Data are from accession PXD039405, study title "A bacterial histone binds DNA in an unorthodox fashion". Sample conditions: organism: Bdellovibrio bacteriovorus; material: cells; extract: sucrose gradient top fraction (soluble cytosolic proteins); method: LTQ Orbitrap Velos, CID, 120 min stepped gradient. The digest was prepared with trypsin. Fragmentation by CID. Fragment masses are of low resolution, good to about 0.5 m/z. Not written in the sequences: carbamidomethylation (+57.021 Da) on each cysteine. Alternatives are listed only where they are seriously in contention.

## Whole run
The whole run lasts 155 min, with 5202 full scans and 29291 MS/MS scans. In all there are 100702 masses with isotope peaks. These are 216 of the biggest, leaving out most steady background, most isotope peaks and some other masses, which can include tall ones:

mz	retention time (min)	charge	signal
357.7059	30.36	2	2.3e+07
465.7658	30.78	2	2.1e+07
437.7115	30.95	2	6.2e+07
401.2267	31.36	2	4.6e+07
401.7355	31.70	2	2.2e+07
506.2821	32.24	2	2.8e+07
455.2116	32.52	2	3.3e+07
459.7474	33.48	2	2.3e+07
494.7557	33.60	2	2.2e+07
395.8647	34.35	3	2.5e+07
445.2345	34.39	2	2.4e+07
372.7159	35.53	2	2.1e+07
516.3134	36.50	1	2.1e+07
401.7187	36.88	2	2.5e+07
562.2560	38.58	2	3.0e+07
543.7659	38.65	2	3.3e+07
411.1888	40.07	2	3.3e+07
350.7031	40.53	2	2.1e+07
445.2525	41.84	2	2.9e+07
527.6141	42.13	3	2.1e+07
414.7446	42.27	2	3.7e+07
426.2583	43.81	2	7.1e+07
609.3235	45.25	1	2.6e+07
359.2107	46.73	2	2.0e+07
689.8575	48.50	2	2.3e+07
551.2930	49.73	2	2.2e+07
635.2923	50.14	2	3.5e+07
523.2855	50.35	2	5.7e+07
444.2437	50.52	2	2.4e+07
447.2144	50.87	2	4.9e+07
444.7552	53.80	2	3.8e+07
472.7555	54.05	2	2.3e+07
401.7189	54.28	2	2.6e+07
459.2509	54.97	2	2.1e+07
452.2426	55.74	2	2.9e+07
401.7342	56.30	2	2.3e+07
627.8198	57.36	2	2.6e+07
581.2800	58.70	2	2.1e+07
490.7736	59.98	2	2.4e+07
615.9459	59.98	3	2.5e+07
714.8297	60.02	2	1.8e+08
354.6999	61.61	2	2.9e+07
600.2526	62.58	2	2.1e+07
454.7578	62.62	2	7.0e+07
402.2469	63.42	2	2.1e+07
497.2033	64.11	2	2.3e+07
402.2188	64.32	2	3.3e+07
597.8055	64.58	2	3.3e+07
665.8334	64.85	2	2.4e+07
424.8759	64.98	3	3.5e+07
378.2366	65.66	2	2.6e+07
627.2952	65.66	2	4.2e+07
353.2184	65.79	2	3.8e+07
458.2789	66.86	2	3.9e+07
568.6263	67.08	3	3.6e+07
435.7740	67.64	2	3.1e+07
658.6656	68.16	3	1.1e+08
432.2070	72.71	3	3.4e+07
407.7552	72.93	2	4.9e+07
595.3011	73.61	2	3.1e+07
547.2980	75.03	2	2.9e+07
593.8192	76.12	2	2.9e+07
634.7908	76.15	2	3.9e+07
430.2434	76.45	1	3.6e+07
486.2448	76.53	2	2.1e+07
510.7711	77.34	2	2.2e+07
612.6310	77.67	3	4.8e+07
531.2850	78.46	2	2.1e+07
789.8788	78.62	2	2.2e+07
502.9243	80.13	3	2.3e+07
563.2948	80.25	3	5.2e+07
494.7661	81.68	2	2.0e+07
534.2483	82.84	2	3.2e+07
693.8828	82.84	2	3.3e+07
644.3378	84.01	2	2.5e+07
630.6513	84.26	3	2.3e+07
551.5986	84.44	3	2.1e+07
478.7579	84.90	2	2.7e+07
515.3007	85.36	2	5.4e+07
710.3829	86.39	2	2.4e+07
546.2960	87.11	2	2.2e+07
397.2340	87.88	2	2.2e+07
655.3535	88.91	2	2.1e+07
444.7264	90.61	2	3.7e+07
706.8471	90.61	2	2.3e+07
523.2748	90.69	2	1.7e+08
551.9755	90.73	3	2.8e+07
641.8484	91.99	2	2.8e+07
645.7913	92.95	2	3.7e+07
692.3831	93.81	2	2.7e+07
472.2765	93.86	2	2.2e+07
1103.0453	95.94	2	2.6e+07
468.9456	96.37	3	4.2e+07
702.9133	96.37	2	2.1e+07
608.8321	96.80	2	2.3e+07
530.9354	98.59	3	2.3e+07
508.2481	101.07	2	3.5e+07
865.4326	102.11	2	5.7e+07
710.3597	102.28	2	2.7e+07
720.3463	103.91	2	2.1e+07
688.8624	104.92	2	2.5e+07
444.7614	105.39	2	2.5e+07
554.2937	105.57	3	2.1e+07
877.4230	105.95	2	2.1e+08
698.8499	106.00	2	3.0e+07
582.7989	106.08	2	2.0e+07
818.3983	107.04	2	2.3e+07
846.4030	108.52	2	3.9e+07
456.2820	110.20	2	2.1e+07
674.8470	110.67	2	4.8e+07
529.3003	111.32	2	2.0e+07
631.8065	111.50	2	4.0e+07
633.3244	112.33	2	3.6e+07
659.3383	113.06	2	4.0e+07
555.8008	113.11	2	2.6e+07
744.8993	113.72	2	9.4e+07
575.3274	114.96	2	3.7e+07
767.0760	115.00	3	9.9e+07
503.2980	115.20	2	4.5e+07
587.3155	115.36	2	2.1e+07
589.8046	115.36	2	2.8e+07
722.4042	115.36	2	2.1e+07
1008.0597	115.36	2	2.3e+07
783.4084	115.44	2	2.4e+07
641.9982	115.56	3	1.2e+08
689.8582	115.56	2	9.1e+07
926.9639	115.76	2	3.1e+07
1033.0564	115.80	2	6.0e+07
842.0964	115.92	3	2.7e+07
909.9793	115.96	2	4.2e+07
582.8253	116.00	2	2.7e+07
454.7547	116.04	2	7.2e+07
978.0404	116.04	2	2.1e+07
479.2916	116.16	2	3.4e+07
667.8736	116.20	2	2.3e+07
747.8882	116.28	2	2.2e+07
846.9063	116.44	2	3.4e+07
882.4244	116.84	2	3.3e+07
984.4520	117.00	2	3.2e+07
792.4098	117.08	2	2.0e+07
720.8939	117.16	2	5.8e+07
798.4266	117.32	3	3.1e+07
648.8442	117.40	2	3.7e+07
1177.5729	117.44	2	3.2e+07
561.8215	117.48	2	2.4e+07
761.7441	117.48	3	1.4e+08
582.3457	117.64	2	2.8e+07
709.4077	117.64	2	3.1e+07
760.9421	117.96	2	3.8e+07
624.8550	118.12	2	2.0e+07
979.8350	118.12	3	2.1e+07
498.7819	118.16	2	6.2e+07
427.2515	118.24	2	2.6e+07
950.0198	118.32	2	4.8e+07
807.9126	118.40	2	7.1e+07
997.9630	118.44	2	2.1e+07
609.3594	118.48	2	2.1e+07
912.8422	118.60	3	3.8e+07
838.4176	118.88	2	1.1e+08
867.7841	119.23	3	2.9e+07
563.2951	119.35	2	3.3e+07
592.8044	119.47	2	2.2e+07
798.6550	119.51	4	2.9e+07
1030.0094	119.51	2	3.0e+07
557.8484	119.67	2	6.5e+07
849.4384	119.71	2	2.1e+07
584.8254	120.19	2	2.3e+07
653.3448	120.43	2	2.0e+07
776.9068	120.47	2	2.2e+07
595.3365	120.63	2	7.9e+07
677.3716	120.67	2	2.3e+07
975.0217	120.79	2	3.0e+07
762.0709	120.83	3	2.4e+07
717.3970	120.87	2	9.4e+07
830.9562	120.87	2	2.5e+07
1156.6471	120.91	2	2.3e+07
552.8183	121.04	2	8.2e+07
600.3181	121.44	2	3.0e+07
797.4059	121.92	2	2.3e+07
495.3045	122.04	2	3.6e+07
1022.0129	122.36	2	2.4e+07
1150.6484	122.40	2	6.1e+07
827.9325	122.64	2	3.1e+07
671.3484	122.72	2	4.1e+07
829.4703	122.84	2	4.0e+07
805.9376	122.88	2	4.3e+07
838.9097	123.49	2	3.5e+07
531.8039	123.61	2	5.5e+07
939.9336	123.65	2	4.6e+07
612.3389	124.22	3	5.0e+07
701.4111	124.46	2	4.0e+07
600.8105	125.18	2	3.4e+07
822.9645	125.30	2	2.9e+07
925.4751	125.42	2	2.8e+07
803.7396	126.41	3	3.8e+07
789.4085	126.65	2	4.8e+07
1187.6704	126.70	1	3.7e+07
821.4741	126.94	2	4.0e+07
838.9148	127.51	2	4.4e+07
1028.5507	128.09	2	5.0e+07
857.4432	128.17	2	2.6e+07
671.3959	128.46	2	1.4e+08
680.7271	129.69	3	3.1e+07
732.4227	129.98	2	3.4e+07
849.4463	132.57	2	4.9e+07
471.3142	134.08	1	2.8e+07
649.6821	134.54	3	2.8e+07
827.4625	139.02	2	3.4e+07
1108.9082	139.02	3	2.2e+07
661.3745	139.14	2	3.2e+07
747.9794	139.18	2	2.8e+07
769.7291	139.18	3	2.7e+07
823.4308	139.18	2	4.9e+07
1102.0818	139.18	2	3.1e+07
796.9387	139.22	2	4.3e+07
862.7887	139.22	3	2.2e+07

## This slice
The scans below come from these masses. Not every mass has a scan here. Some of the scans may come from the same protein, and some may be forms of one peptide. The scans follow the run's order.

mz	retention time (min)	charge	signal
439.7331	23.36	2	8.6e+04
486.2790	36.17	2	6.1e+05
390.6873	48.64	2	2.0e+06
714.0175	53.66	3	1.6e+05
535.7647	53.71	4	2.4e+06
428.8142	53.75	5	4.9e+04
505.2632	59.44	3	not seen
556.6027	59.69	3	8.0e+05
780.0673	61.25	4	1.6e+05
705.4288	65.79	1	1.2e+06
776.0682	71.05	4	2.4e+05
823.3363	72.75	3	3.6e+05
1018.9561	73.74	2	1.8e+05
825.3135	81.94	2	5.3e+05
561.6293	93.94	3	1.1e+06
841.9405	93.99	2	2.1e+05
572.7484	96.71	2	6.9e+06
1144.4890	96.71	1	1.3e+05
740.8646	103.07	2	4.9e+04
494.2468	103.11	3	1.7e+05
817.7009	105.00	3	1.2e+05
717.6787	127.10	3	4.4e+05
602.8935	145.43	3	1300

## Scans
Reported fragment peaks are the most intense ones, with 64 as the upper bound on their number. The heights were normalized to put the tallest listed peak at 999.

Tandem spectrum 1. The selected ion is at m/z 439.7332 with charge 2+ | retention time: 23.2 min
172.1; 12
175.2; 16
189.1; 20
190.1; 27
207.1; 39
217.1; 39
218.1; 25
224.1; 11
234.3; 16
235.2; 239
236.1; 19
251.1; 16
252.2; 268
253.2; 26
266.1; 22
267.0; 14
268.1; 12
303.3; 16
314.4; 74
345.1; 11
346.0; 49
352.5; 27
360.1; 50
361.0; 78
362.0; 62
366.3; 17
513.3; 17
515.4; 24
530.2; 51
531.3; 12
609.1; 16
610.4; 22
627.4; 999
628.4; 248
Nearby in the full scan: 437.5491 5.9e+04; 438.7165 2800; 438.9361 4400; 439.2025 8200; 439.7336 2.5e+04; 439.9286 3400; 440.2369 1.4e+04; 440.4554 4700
Proposed peptides:
  NHPNIQR (confidence 0.98)
Source protein: Heptosyltransferase (Bd2366, Q6MKM2)
Interpreted peaks:
| m/z | ion |
|---|---|
| 530.2 | y4 |
| 627.4 | y5 +P |
| 314.4 | y5^2+ |
| 252.2 | b2 +NH |
| 610.4 | y5-NH3 |
| 235.2 | b2-NH3 |
| 531.3 | y4 M+1 |
| 628.4 | y5 M+1 |

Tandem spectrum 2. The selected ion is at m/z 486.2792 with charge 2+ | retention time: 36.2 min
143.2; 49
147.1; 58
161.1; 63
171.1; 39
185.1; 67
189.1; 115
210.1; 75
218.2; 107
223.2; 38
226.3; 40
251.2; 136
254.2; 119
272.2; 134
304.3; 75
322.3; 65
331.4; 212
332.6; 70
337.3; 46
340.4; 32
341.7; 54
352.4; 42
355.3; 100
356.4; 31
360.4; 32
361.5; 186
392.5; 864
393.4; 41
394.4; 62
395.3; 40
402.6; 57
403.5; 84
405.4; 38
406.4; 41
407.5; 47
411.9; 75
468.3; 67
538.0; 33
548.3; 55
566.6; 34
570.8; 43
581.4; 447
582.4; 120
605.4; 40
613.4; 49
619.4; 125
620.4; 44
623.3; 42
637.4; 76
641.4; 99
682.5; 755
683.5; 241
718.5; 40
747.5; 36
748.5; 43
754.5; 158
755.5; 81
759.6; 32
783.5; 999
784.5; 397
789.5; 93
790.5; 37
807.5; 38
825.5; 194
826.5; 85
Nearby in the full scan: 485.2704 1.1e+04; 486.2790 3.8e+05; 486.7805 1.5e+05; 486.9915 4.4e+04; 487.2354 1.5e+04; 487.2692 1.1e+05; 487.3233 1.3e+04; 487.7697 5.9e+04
Proposed peptides:
  STTTLHLAK (confidence 0.99)
Source protein: 6-carboxy-5,6,7,8-tetrahydropterin synthase (B9G79_09765, A0A1Z3N8R2)
Interpreted peaks:
| m/z | ion |
|---|---|
| 147.1 | y1 +K |
| 218.2 | y2 +A |
| 331.4 | y3 +L |
| 468.3 | y4 +H |
| 581.4 | y5 +L |
| 682.5 | y6 +T |
| 783.5 | y7 +T |
| 392.5 | y7^2+ |
| 189.1 | b2 +ST |
| 641.4 | b6 |
| 754.5 | b7 +L |
| 825.5 | b8 +A |
| 171.1 | b2-H2O |
| 272.2 | b3-H2O |
| 623.3 | b6-H2O |
| 807.5 | b8-H2O |
| 161.1 | a2 |
| 582.4 | y5 M+1 |
| 683.5 | y6 M+1 |
| 755.5 | b7 M+1 |
| 784.5 | y7 M+1 |
| 826.5 | b8 M+1 |

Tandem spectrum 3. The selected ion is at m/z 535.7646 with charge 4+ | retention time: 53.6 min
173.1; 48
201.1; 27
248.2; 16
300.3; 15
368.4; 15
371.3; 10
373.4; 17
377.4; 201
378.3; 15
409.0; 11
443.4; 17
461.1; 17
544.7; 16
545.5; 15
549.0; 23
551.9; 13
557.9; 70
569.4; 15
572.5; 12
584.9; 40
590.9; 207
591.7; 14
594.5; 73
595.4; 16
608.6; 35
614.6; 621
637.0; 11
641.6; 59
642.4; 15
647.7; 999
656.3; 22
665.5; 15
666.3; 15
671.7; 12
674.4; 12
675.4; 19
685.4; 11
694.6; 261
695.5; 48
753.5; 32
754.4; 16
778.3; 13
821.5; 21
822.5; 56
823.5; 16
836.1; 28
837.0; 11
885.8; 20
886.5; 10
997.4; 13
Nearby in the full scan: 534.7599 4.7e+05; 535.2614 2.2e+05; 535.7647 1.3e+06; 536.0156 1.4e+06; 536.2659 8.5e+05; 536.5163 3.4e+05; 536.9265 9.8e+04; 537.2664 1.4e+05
Proposed peptides:
  SLVAVDHNAHVEDPSHEGVK (confidence 0.99)
Source protein: Uncharacterized protein (Bd2356, Q6MKN2)
Interpreted peaks:
| m/z | ion |
|---|---|
| 656.3 | y6 |
| 753.5 | y7 +P |
| 377.4 | y7^2+ |
| 549.0 | y10^2+ +VED |
| 836.1 | y15^2+ |
| 557.9 | y15^3+ |
| 590.9 | y16^3+ +V |
| 614.6 | y17^3+ +A |
| 647.7 | y18^3+ +V |
| 201.1 | b2 +SL |
| 694.6 | b13^2+ |
| 173.1 | a2 |
| 754.4 | y7 M+1 |

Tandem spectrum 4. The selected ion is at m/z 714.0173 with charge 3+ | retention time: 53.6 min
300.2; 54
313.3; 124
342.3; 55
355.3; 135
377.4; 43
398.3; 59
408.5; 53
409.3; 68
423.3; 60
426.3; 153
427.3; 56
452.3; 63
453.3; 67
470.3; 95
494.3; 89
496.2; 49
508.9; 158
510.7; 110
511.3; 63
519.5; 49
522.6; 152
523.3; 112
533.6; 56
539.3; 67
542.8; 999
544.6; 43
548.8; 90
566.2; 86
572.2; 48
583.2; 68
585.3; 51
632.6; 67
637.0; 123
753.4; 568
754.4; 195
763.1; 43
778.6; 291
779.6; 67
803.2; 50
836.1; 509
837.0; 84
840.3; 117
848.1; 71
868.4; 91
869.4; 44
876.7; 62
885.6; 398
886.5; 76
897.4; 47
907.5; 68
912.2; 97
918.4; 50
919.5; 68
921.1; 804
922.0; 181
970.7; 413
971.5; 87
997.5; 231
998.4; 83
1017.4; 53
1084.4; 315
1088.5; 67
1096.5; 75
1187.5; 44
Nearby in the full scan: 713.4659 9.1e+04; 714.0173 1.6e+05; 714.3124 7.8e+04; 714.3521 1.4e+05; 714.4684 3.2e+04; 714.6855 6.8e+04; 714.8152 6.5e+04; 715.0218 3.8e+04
The same neutral mass as scan 3, in a different charge state and at about the same time. The peaks in common include that scan's y7, y10^2+ and y15^2+.
Proposed peptides:
  SLVAVDHNAHVEDPSHEGVK (confidence 0.99)
Source protein: Uncharacterized protein (Bd2356, Q6MKN2)
Interpreted peaks:
| m/z | ion |
|---|---|
| 753.4 | y7 |
| 868.4 | y8 +D |
| 997.5 | y9 +E |
| 1096.5 | y10 +V |
| 548.8 | y10^2+ |
| 778.6 | y14^2+ |
| 836.1 | y15^2+ +D |
| 885.6 | y16^2+ +V |
| 921.1 | y17^2+ +A |
| 970.7 | y18^2+ +V |
| 300.2 | b3 +SLV |
| 470.3 | b5 +AV |
| 585.3 | b6 +D |
| 907.5 | b9 +HNA |
| 522.6 | b10^2+ +H |
| 637.0 | b12^2+ +VE |
| 919.5 | b17^2+ |
| 452.3 | b5-H2O |
| 754.4 | y7 M+1 |
| 869.4 | y8 M+1 |
| 998.4 | y9 M+1 |

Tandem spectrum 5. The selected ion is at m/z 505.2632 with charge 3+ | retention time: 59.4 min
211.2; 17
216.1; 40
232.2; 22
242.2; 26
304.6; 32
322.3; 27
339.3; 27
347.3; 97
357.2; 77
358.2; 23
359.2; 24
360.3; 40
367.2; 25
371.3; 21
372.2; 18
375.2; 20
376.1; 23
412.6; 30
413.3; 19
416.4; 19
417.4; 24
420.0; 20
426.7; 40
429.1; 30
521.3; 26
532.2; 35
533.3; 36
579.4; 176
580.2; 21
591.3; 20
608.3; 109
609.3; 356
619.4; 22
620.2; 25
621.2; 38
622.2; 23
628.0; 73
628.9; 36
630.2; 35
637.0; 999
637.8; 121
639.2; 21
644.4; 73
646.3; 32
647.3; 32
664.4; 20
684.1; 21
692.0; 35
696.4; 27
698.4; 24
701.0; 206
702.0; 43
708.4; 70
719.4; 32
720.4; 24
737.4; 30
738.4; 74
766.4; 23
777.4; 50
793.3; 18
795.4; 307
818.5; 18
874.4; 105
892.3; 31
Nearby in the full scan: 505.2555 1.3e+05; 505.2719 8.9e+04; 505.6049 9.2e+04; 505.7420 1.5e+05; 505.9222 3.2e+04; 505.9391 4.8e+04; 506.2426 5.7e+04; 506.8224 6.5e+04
Proposed peptides:
  IKDGESFESAFRK (confidence 0.90)
Source protein: Small ribosomal subunit protein bS21 (rpsU, Q6MR60)
Interpreted peaks:
| m/z | ion |
|---|---|
| 521.3 | y4 |
| 608.3 | y5 +S |
| 737.4 | y6 +E |
| 579.4 | y10^2+ |
| 637.0 | y11^2+ +D |
| 701.0 | y12^2+ +K |
| 242.2 | b2 +IK |
| 357.2 | b3 +D |
| 630.2 | b6 +GES |
| 777.4 | b7 +F |
| 358.2 | b3 M+1 |

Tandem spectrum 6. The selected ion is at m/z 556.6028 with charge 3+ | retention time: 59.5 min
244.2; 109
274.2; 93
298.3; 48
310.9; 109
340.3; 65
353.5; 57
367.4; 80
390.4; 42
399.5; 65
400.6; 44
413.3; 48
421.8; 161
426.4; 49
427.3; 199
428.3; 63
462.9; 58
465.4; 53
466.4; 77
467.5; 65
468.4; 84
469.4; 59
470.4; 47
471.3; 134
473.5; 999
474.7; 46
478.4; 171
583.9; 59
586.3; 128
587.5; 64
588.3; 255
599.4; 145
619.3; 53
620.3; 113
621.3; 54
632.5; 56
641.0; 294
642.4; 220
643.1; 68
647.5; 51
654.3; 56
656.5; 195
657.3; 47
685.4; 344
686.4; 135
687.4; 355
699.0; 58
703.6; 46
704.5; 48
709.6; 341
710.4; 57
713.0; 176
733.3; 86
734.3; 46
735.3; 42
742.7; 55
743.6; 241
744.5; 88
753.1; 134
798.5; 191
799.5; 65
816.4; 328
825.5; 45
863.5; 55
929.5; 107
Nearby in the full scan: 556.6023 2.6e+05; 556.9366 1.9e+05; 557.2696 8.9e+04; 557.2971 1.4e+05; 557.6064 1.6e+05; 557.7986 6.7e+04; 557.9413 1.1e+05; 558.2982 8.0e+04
Proposed peptides:
  YSHNACHLVDNLPK (confidence 0.99)
Source protein: Uncharacterized protein (Bd2356, Q6MKN2)
Interpreted peaks:
| m/z | ion |
|---|---|
| 244.2 | y2 +PK |
| 471.3 | y4 +NL |
| 586.3 | y5 +D |
| 685.4 | y6 +V |
| 798.5 | y7 +L |
| 468.4 | y8^2+ +H |
| 583.9 | y10^2+ +AC |
| 641.0 | y11^2+ +N |
| 709.6 | y12^2+ +H |
| 473.5 | y12^3+ |
| 753.1 | y13^2+ +S |
| 733.3 | b6 |
| 367.4 | b6^2+ |
| 599.4 | b10^2+ |
| 656.5 | b11^2+ +N |
| 713.0 | b12^2+ +L |
| 340.3 | y3-NH3 |
| 686.4 | y6 M+1 |
| 734.3 | b6 M+1 |
| 799.5 | y7 M+1 |

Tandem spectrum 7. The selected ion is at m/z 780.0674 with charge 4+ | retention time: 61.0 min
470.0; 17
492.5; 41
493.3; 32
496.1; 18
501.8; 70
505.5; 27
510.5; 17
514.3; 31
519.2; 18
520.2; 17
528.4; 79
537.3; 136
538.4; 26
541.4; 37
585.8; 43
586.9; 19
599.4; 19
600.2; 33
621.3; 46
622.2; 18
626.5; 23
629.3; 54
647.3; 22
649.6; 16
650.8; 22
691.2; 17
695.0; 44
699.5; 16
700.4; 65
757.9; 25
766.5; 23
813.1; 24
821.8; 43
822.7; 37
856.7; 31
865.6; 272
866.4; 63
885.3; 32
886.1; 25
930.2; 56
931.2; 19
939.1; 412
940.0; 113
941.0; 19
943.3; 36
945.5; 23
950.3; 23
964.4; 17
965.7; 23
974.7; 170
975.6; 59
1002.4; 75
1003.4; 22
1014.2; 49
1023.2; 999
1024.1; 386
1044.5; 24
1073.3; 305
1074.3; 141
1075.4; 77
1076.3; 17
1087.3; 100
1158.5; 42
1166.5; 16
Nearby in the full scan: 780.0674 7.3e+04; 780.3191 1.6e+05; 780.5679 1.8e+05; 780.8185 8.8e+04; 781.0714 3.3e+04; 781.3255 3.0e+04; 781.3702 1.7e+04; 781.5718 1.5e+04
Proposed peptides:
  DAHEM[+15.9949]ESEGAPAFSEDTTDSDIHHSEEK (confidence 0.99)
Source protein: Uncharacterized protein (Bd1327, Q6MND1)
Interpreted peaks:
| m/z | ion |
|---|---|
| 629.3 | y5 |
| 865.6 | y15^2+ |
| 939.1 | y16^2+ +F |
| 974.7 | y17^2+ +A |
| 1023.2 | y18^2+ +P |
| 1087.3 | y20^2+ +GA |
| 600.2 | b5 |
| 945.5 | b8 +ESE |
| 1002.4 | b9 +G |
| 1073.3 | b10 +A |
| 537.3 | b10^2+ |
| 1003.4 | b9 M+1 |
| 1074.3 | b10 M+1 |

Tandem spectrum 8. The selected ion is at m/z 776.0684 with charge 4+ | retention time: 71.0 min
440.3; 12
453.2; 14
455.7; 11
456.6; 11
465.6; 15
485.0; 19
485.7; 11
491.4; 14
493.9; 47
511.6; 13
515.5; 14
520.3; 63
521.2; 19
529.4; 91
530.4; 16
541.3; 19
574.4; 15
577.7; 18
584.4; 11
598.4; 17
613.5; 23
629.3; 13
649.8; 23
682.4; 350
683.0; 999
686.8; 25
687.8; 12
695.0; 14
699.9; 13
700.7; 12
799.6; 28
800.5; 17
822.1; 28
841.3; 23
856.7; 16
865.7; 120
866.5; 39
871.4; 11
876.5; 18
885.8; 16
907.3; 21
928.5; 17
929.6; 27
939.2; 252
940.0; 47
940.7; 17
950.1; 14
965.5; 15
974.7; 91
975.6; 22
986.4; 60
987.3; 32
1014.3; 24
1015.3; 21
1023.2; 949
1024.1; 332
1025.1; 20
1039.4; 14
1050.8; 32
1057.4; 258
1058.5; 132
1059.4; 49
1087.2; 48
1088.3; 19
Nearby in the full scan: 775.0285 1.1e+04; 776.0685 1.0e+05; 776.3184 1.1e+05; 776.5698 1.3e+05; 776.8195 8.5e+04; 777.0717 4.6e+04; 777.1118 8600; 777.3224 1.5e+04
Against scan 7, this peptide measures about 16.00 Da lighter. Shared peaks include scan 7's y15^2+, y16^2+, y17^2+, y18^2+ and y20^2+. Moved by the same mass, divided by the ion's charge: that scan's b8 to 929.6, b9 to 986.4, b10 to 1057.4, b10^2+ to 529.4.
Proposed peptides:
  DAHEMESEGAPAFSEDTTDSDIHHSEEK (confidence 0.99)
Source protein: Uncharacterized protein (Bd1327, Q6MND1)
Interpreted peaks:
| m/z | ion |
|---|---|
| 822.1 | y14^2+ |
| 865.7 | y15^2+ +S |
| 939.2 | y16^2+ +F |
| 974.7 | y17^2+ +A |
| 1023.2 | y18^2+ +P |
| 682.4 | y18^3+ |
| 1087.2 | y20^2+ +GA |
| 929.6 | b8 |
| 986.4 | b9 +G |
| 493.9 | b9^2+ |
| 1057.4 | b10 +A |
| 529.4 | b10^2+ |
| 686.8 | b13^2+ +PAF |
| 987.3 | b9 M+1 |

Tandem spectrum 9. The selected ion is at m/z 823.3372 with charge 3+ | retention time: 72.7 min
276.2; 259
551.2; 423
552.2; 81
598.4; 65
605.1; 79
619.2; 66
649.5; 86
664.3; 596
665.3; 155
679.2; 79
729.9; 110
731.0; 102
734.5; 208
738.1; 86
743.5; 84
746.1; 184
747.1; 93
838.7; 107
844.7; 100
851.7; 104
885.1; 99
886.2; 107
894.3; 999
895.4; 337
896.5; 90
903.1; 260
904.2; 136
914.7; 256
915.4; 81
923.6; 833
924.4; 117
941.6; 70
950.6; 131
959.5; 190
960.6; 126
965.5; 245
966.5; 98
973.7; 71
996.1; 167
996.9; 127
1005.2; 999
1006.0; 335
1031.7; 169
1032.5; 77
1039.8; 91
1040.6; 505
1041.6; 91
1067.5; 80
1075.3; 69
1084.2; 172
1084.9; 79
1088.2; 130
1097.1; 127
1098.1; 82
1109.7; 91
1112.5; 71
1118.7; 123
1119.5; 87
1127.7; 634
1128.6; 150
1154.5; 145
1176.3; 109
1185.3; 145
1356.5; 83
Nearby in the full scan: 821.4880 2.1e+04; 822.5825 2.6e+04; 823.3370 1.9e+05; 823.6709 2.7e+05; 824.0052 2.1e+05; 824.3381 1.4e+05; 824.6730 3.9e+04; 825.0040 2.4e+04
Proposed peptides:
  VDSSAYGSHYSSDM[+15.9949]ATEICDTR (confidence 0.99)
Source protein: Uncharacterized protein (Bd2483, Q6MKC1)
Interpreted peaks:
| m/z | ion |
|---|---|
| 551.2 | y4 |
| 664.3 | y5 +I |
| 894.3 | y7 +TE |
| 965.5 | y8 +A |
| 1112.5 | y9 +M[+15.9949] |
| 851.7 | y14^2+ |
| 923.6 | y16^2+ +GS |
| 1005.2 | y17^2+ +Y |
| 1040.6 | y18^2+ +A |
| 1084.2 | y19^2+ +S |
| 1127.7 | y20^2+ +S |
| 1185.3 | y21^2+ +D |
| 1067.5 | b10 |
| 1154.5 | b11 +S |
| 1356.5 | b13 +SD |
| 679.2 | b13^2+ |
| 838.7 | b16^2+ +M[+15.9949]AT |
| 903.1 | b17^2+ +E |
| 959.5 | b18^2+ +I |
| 1097.1 | b20^2+ +CD |
| 996.1 | y17-H2O^2+ |
| 276.2 | y2 or y4^2+ |
| 552.2 | y4 M+1 |
| 665.3 | y5 M+1 |
| 895.4 | y7 M+1 |
| 966.5 | y8 M+1 |

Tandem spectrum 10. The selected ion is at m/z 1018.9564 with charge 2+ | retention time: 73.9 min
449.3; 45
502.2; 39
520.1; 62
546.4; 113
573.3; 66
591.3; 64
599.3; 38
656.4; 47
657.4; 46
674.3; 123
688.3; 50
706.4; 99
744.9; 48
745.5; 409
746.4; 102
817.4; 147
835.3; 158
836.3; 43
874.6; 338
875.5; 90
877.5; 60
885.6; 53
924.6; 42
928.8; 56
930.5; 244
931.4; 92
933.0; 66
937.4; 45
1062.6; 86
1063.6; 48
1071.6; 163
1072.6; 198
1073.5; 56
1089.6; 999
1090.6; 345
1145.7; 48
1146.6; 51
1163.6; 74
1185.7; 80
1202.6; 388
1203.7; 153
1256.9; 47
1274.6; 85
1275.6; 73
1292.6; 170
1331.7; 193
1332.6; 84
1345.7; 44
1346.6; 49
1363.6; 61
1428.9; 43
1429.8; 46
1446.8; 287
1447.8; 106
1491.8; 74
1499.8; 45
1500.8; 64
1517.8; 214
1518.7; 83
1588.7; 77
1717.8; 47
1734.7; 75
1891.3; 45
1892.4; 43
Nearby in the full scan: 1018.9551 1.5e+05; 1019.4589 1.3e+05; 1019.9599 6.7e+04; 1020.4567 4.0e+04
Proposed peptides:
  ATM[+15.9949]EAADEINTEAQNEGVK (confidence 0.99)
Source protein: Uncharacterized protein (Bd1327, Q6MND1)
Interpreted peaks:
| m/z | ion |
|---|---|
| 546.4 | y5 |
| 674.3 | y6 +Q |
| 745.5 | y7 +A |
| 874.6 | y8 +E |
| 1089.6 | y10 +NT |
| 1202.6 | y11 +I |
| 1331.7 | y12 +E |
| 1446.8 | y13 +D |
| 1517.8 | y14 +A |
| 933.0 | y17^2+ +M[+15.9949]EA |
| 449.3 | b4 |
| 520.1 | b5 +A |
| 591.3 | b6 +A |
| 706.4 | b7 +D |
| 835.3 | b8 +E |
| 1062.6 | b10 +IN |
| 1163.6 | b11 +T |
| 1292.6 | b12 +E |
| 1363.6 | b13 +A |
| 1491.8 | b14 +Q |
| 1734.7 | b16 +NE |
| 656.4 | y6-H2O |
| 1071.6 | y10-H2O |
| 1072.6 | y10-NH3 |
| 1185.7 | y11-NH3 |
| 1428.9 | y13-H2O |
| 1429.8 | y13-NH3 |
| 1499.8 | y14-H2O |
| 1500.8 | y14-NH3 |
| 502.2 | b5-H2O |
| 573.3 | b6-H2O |
| 688.3 | b7-H2O |
| 817.4 | b8-H2O |
| 930.5 | b9-H2O |
| 1146.6 | b11-NH3 |
| 1274.6 | b12-H2O |
| 1345.7 | b13-H2O |
| 1346.6 | b13-NH3 |
| 746.4 | y7 M+1 |
| 836.3 | b8 M+1 |
| 875.5 | y8 M+1 |
| 931.4 | b9-H2O M+1 |
| 1063.6 | b10 M+1 |
| 1073.5 | y10-NH3 M+1 |
| 1090.6 | y10 M+1 |
| 1203.7 | y11 M+1 |
| 1332.6 | y12 M+1 |
| 1447.8 | y13 M+1 |
| 1518.7 | y14 M+1 |

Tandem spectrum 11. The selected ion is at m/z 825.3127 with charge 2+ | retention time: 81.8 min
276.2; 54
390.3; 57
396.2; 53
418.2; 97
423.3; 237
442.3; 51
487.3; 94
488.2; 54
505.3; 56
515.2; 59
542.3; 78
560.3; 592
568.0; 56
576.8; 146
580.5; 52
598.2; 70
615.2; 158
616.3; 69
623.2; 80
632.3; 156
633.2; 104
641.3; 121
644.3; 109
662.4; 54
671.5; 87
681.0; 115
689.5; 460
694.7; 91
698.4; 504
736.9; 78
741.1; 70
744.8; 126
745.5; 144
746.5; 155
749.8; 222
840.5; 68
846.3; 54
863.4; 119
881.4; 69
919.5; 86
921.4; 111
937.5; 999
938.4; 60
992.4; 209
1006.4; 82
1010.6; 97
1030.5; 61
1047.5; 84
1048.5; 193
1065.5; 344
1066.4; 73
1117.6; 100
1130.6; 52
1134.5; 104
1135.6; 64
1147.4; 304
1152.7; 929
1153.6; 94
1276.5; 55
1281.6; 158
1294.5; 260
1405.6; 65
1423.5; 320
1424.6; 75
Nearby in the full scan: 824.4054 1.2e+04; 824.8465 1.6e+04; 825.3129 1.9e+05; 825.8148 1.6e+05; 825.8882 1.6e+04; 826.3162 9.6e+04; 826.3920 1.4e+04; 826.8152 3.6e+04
Proposed peptides: unidentified

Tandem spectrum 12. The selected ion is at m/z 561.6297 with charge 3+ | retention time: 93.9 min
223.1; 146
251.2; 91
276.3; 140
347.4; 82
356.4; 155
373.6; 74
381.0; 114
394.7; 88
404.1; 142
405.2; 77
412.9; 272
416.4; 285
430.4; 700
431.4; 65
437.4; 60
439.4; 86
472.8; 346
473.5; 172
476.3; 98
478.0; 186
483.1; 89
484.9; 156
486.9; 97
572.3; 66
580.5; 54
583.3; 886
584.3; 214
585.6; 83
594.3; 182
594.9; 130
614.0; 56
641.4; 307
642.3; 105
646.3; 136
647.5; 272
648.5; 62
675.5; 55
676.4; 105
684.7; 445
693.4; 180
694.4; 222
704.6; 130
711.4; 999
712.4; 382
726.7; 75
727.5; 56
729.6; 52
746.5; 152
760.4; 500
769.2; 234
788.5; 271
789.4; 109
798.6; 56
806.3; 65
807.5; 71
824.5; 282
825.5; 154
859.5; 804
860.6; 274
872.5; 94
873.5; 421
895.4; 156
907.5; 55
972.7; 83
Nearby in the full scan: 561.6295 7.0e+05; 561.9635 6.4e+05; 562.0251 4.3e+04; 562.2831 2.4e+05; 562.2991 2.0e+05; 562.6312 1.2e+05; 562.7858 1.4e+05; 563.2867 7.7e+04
Proposed peptides:
  IREEIFALQSGYEK (confidence 0.99)
Source protein: Uncharacterized protein (Bd2356, Q6MKN2)
Interpreted peaks:
| m/z | ion |
|---|---|
| 276.3 | y2 +EK |
| 583.3 | y5 +SGY |
| 711.4 | y6 +Q |
| 356.4 | y6^2+ |
| 824.5 | y7 +L |
| 412.9 | y7^2+ |
| 895.4 | y8 +A |
| 641.4 | b5 |
| 788.5 | b6 +F |
| 859.5 | b7 +A |
| 430.4 | b7^2+ |
| 972.7 | b8 +L |
| 486.9 | b8^2+ |
| 594.3 | b10^2+ +QS |
| 704.6 | b12^2+ +GY |
| 769.2 | b13^2+ +E |
| 694.4 | y6-NH3 |
| 807.5 | y7-NH3 |
| 478.0 | b8-H2O^2+ |
| 585.6 | b10-H2O^2+ |
| 614.0 | b11-H2O^2+ |
| 439.4 | y3 or y8-H2O^2+ |
| 584.3 | y5 M+1 |
| 642.3 | b5 M+1 |
| 712.4 | y6 M+1 |
| 789.4 | b6 M+1 |
| 825.5 | y7 M+1 |
| 860.6 | b7 M+1 |

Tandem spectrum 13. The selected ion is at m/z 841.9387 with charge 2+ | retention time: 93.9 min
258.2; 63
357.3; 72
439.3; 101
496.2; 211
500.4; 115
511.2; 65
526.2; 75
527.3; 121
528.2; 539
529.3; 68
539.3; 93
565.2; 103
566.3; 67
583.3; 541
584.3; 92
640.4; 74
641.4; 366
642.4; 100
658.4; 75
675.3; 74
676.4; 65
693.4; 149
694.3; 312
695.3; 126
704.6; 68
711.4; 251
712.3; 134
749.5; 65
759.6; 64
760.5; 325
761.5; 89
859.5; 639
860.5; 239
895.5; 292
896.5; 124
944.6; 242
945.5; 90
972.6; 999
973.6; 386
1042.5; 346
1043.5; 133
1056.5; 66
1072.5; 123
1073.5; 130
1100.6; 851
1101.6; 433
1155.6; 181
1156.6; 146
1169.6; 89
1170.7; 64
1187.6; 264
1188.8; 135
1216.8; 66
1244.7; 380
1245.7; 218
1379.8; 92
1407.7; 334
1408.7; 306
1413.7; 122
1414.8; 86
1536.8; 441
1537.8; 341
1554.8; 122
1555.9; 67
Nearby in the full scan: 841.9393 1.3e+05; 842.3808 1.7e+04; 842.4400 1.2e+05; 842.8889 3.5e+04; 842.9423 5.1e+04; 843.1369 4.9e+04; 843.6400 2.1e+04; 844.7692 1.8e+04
The same neutral mass as scan 12, at another charge and at about the same time. Recurring here: that scan's b5, b7, b8, y5, y6 and y8.
Proposed peptides:
  IREEIFALQSGYEK (confidence 0.99)
Source protein: Uncharacterized protein (Bd2356, Q6MKN2)
Interpreted peaks:
| m/z | ion |
|---|---|
| 439.3 | y3 +YEK |
| 496.2 | y4 +G |
| 583.3 | y5 +S |
| 711.4 | y6 +Q |
| 895.5 | y8 +AL |
| 1042.5 | y9 +F |
| 1155.6 | y10 +I |
| 1413.7 | y12 +EE |
| 528.2 | b4 |
| 641.4 | b5 +I |
| 859.5 | b7 +FA |
| 972.6 | b8 +L |
| 1100.6 | b9 +Q |
| 1187.6 | b10 +S |
| 1244.7 | b11 +G |
| 1407.7 | b12 +Y |
| 1536.8 | b13 +E |
| 258.2 | y2-H2O |
| 565.2 | y5-H2O |
| 693.4 | y6-H2O |
| 694.3 | y6-NH3 |
| 511.2 | b4-NH3 |
| 1169.6 | b10-H2O |
| 500.4 | a4 |
| 760.5 | a6 |
| 944.6 | a8 |
| 1216.8 | a11 |
| 1379.8 | a12 |
| 529.3 | b4 M+1 |
| 584.3 | y5 M+1 |
| 642.4 | b5 M+1 |
| 695.3 | y6-NH3 M+1 |
| 712.3 | y6 M+1 |
| 860.5 | b7 M+1 |
| 896.5 | y8 M+1 |
| 973.6 | b8 M+1 |
| 1043.5 | y9 M+1 |
| 1101.6 | b9 M+1 |
| 1156.6 | y10 M+1 |
| 1188.8 | b10 M+1 |
| 1245.7 | b11 M+1 |
| 1408.7 | b12 M+1 |
| 1414.8 | y12 M+1 |
| 1537.8 | b13 M+1 |

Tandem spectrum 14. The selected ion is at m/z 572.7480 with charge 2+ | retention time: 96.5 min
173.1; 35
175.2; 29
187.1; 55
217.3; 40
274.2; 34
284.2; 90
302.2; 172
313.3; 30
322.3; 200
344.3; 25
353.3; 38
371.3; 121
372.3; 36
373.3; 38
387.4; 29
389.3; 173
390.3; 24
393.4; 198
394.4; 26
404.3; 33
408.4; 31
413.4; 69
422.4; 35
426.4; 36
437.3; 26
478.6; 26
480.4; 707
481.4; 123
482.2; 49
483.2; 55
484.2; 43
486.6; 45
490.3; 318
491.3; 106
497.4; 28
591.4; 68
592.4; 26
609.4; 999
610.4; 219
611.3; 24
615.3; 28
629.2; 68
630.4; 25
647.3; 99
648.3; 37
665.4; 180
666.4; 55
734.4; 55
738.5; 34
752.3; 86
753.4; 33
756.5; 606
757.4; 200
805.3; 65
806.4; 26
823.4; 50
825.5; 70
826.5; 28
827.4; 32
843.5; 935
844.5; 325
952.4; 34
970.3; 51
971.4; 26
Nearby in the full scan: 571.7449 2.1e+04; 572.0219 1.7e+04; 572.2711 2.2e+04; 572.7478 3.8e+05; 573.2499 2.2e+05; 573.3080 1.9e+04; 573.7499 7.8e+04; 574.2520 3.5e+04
Proposed peptides:
  DGESFESAFR (confidence 0.99)
Source protein: Small ribosomal subunit protein bS21 (rpsU, Q6MR60)
Interpreted peaks:
| m/z | ion |
|---|---|
| 175.2 | y1 +R |
| 322.3 | y2 +F |
| 393.4 | y3 +A |
| 480.4 | y4 +S |
| 609.4 | y5 +E |
| 756.5 | y6 +F |
| 843.5 | y7 +S |
| 173.1 | b2 +DG |
| 302.2 | b3 +E |
| 389.3 | b4 +S |
| 665.4 | b6 +FE |
| 752.3 | b7 +S |
| 823.4 | b8 +A |
| 591.4 | y5-H2O |
| 738.5 | y6-H2O |
| 825.5 | y7-H2O |
| 284.2 | b3-H2O |
| 371.3 | b4-H2O |
| 647.3 | b6-H2O |
| 734.4 | b7-H2O |
| 805.3 | b8-H2O |
| 952.4 | b9-H2O |
| 274.2 | a3 |
| 372.3 | b4-H2O M+1 |
| 390.3 | b4 M+1 |
| 394.4 | y3 M+1 |
| 481.4 | y4 M+1 |
| 610.4 | y5 M+1 |
| 648.3 | b6-H2O M+1 |
| 666.4 | b6 M+1 |
| 753.4 | b7 M+1 |
| 757.4 | y6 M+1 |
| 806.4 | b8-H2O M+1 |
| 844.5 | y7 M+1 |

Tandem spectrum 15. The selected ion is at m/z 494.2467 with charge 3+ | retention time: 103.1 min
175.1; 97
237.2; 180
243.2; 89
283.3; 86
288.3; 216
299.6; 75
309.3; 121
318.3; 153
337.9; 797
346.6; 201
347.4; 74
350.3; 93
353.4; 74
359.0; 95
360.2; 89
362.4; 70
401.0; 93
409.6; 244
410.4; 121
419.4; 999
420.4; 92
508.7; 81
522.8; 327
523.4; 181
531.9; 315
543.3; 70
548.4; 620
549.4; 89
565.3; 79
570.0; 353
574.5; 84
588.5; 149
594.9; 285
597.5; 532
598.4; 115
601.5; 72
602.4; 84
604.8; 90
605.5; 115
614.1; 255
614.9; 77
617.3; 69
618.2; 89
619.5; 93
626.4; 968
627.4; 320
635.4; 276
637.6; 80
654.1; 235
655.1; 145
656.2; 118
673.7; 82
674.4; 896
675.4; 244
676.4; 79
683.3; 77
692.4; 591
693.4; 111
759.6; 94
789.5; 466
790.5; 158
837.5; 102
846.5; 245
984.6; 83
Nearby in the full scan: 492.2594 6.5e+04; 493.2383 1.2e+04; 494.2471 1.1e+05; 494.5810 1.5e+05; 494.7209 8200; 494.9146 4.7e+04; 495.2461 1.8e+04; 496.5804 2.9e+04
Proposed peptides:
  VHLEFYGSEMIR (confidence 0.99)
Source protein: Uncharacterized protein (Bd1327, Q6MND1)
Interpreted peaks:
| m/z | ion |
|---|---|
| 175.1 | y1 +R |
| 288.3 | y2 +I |
| 419.4 | y3 +M |
| 548.4 | y4 +E |
| 635.4 | y5 +S |
| 318.3 | y5^2+ |
| 692.4 | y6 +G |
| 346.6 | y6^2+ |
| 237.2 | b2 +VH |
| 350.3 | b3 +L |
| 626.4 | b5 +EF |
| 789.5 | b6 +Y |
| 846.5 | b7 +G |
| 531.9 | b9^2+ +SE |
| 597.5 | b10^2+ +M |
| 654.1 | b11^2+ +I |
| 337.9 | y6-H2O^2+ |
| 837.5 | y7-H2O |
| 614.1 | y10-H2O^2+ |
| 588.5 | b10-H2O^2+ |
| 420.4 | y3 M+1 |
| 549.4 | y4 M+1 |
| 627.4 | b5 M+1 |
| 693.4 | y6 M+1 |
| 790.5 | b6 M+1 |

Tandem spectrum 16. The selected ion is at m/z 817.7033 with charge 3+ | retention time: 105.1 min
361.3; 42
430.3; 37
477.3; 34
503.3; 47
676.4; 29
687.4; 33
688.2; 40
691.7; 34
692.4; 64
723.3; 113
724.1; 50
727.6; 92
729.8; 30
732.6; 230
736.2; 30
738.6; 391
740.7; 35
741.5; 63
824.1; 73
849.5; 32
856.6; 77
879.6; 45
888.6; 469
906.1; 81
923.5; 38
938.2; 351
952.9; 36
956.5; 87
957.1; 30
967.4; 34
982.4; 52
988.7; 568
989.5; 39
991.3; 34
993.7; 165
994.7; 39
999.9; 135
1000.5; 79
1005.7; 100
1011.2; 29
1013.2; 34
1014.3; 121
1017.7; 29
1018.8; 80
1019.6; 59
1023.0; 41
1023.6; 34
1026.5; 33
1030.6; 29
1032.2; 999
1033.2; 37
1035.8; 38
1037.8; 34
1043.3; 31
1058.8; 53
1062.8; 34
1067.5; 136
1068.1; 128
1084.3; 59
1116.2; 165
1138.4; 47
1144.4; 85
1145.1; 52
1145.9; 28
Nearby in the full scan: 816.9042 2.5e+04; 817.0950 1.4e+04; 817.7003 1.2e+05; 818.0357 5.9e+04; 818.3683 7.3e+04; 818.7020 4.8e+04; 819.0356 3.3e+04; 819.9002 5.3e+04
Proposed peptides:
  YGPASTVEESM[+15.9949]YDRPFQWGSK (confidence 0.99)
Source protein: cytochrome-c oxidase (fixN, Q6MK05)
Interpreted peaks:
| m/z | ion |
|---|---|
| 477.3 | y4 |
| 849.5 | y7 +PFQ |
| 1005.7 | y8 +R |
| 824.1 | y13^2+ |
| 888.6 | y14^2+ +E |
| 938.2 | y15^2+ +V |
| 988.7 | y16^2+ +T |
| 1032.2 | y17^2+ +S |
| 1067.5 | y18^2+ +A |
| 1116.2 | y19^2+ +P |
| 676.4 | b7 |
| 738.6 | y19-H2O^3+ |

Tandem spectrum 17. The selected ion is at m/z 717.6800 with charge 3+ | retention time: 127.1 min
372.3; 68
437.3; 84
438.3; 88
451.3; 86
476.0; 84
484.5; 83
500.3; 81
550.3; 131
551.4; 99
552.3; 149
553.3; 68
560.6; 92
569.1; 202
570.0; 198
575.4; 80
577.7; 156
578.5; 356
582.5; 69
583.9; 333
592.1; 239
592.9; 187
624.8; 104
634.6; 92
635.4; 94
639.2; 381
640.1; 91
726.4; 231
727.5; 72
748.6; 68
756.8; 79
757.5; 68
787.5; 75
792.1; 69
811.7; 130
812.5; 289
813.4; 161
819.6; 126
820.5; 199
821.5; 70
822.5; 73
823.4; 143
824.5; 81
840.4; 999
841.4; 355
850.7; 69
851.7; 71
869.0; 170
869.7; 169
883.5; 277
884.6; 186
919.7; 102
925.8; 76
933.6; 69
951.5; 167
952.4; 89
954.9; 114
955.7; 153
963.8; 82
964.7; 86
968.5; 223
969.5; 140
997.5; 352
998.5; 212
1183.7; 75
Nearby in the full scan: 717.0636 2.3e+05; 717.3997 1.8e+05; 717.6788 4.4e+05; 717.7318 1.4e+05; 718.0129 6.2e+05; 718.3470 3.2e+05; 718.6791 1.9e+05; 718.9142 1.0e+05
Proposed peptides: no reliable match

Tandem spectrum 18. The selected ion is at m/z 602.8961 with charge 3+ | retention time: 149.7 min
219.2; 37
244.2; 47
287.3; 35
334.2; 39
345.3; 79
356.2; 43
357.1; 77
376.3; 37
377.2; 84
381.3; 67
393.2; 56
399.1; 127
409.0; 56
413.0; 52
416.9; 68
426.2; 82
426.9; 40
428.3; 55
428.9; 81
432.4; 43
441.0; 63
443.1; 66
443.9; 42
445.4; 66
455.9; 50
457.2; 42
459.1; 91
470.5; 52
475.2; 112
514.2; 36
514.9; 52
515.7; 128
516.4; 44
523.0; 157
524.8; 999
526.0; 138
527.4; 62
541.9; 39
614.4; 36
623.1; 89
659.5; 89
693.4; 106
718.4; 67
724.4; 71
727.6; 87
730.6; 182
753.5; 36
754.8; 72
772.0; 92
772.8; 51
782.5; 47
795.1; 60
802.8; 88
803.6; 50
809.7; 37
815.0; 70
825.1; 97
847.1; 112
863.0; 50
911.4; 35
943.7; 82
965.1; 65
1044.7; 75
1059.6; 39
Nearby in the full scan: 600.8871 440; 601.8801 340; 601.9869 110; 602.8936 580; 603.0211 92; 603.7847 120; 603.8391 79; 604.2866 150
Proposed peptides: unidentified

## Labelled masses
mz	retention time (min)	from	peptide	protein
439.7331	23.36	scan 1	NHPNIQR	Heptosyltransferase (Q6MKM2)
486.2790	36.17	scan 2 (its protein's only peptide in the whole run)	STTTLHLAK	6-carboxy-5,6,7,8-tetrahydropterin synthase (A0A1Z3N8R2) (rests on one peptide)
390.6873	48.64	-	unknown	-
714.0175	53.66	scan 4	SLVAVDHNAHVEDPSHEGVK	Uncharacterized protein (Q6MKN2)
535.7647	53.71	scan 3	SLVAVDHNAHVEDPSHEGVK	Uncharacterized protein (Q6MKN2)
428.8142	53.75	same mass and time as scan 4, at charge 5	SLVAVDHNAHVEDPSHEGVK	Uncharacterized protein (Q6MKN2)
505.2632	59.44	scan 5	IKDGESFESAFRK	rpsU
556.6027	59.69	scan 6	YSHNACHLVDNLPK	Uncharacterized protein (Q6MKN2)
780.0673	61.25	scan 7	DAHEM[+15.9949]ESEGAPAFSEDTTDSDIHHSEEK	Uncharacterized protein (Q6MND1)
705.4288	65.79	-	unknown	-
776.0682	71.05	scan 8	DAHEMESEGAPAFSEDTTDSDIHHSEEK	Uncharacterized protein (Q6MND1)
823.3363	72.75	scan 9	VDSSAYGSHYSSDM[+15.9949]ATEICDTR	Uncharacterized protein (Q6MKC1)
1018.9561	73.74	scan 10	ATM[+15.9949]EAADEINTEAQNEGVK	Uncharacterized protein (Q6MND1)
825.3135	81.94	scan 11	unknown	-
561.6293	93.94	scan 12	IREEIFALQSGYEK	Uncharacterized protein (Q6MKN2)
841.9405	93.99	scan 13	IREEIFALQSGYEK	Uncharacterized protein (Q6MKN2)
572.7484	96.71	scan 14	DGESFESAFR	rpsU
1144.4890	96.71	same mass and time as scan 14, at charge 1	DGESFESAFR	rpsU
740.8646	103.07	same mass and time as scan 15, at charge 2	VHLEFYGSEMIR	Uncharacterized protein (Q6MND1)
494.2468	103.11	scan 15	VHLEFYGSEMIR	Uncharacterized protein (Q6MND1)
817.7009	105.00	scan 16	YGPASTVEESM[+15.9949]YDRPFQWGSK	fixN
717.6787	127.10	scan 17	unknown	-
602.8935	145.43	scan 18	unknown	-

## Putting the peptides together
- Scans 3, 4, 6, 12 and 13: 3 peptides of Uncharacterized protein (Bd2356, Q6MKN2). These scans cover residues 183-202, 258-271 and 305-318 of its 352 residues.
- Scans 5 and 14: 2 peptides of Small ribosomal subunit protein bS21 (rpsU, Q6MR60). These scans cover residues 6-18 of its 66 residues.
- Scans 7, 8, 10 and 15: 3 peptides of Uncharacterized protein (Bd1327, Q6MND1). These scans cover residues 62-80 and 87-126 of its 202 residues.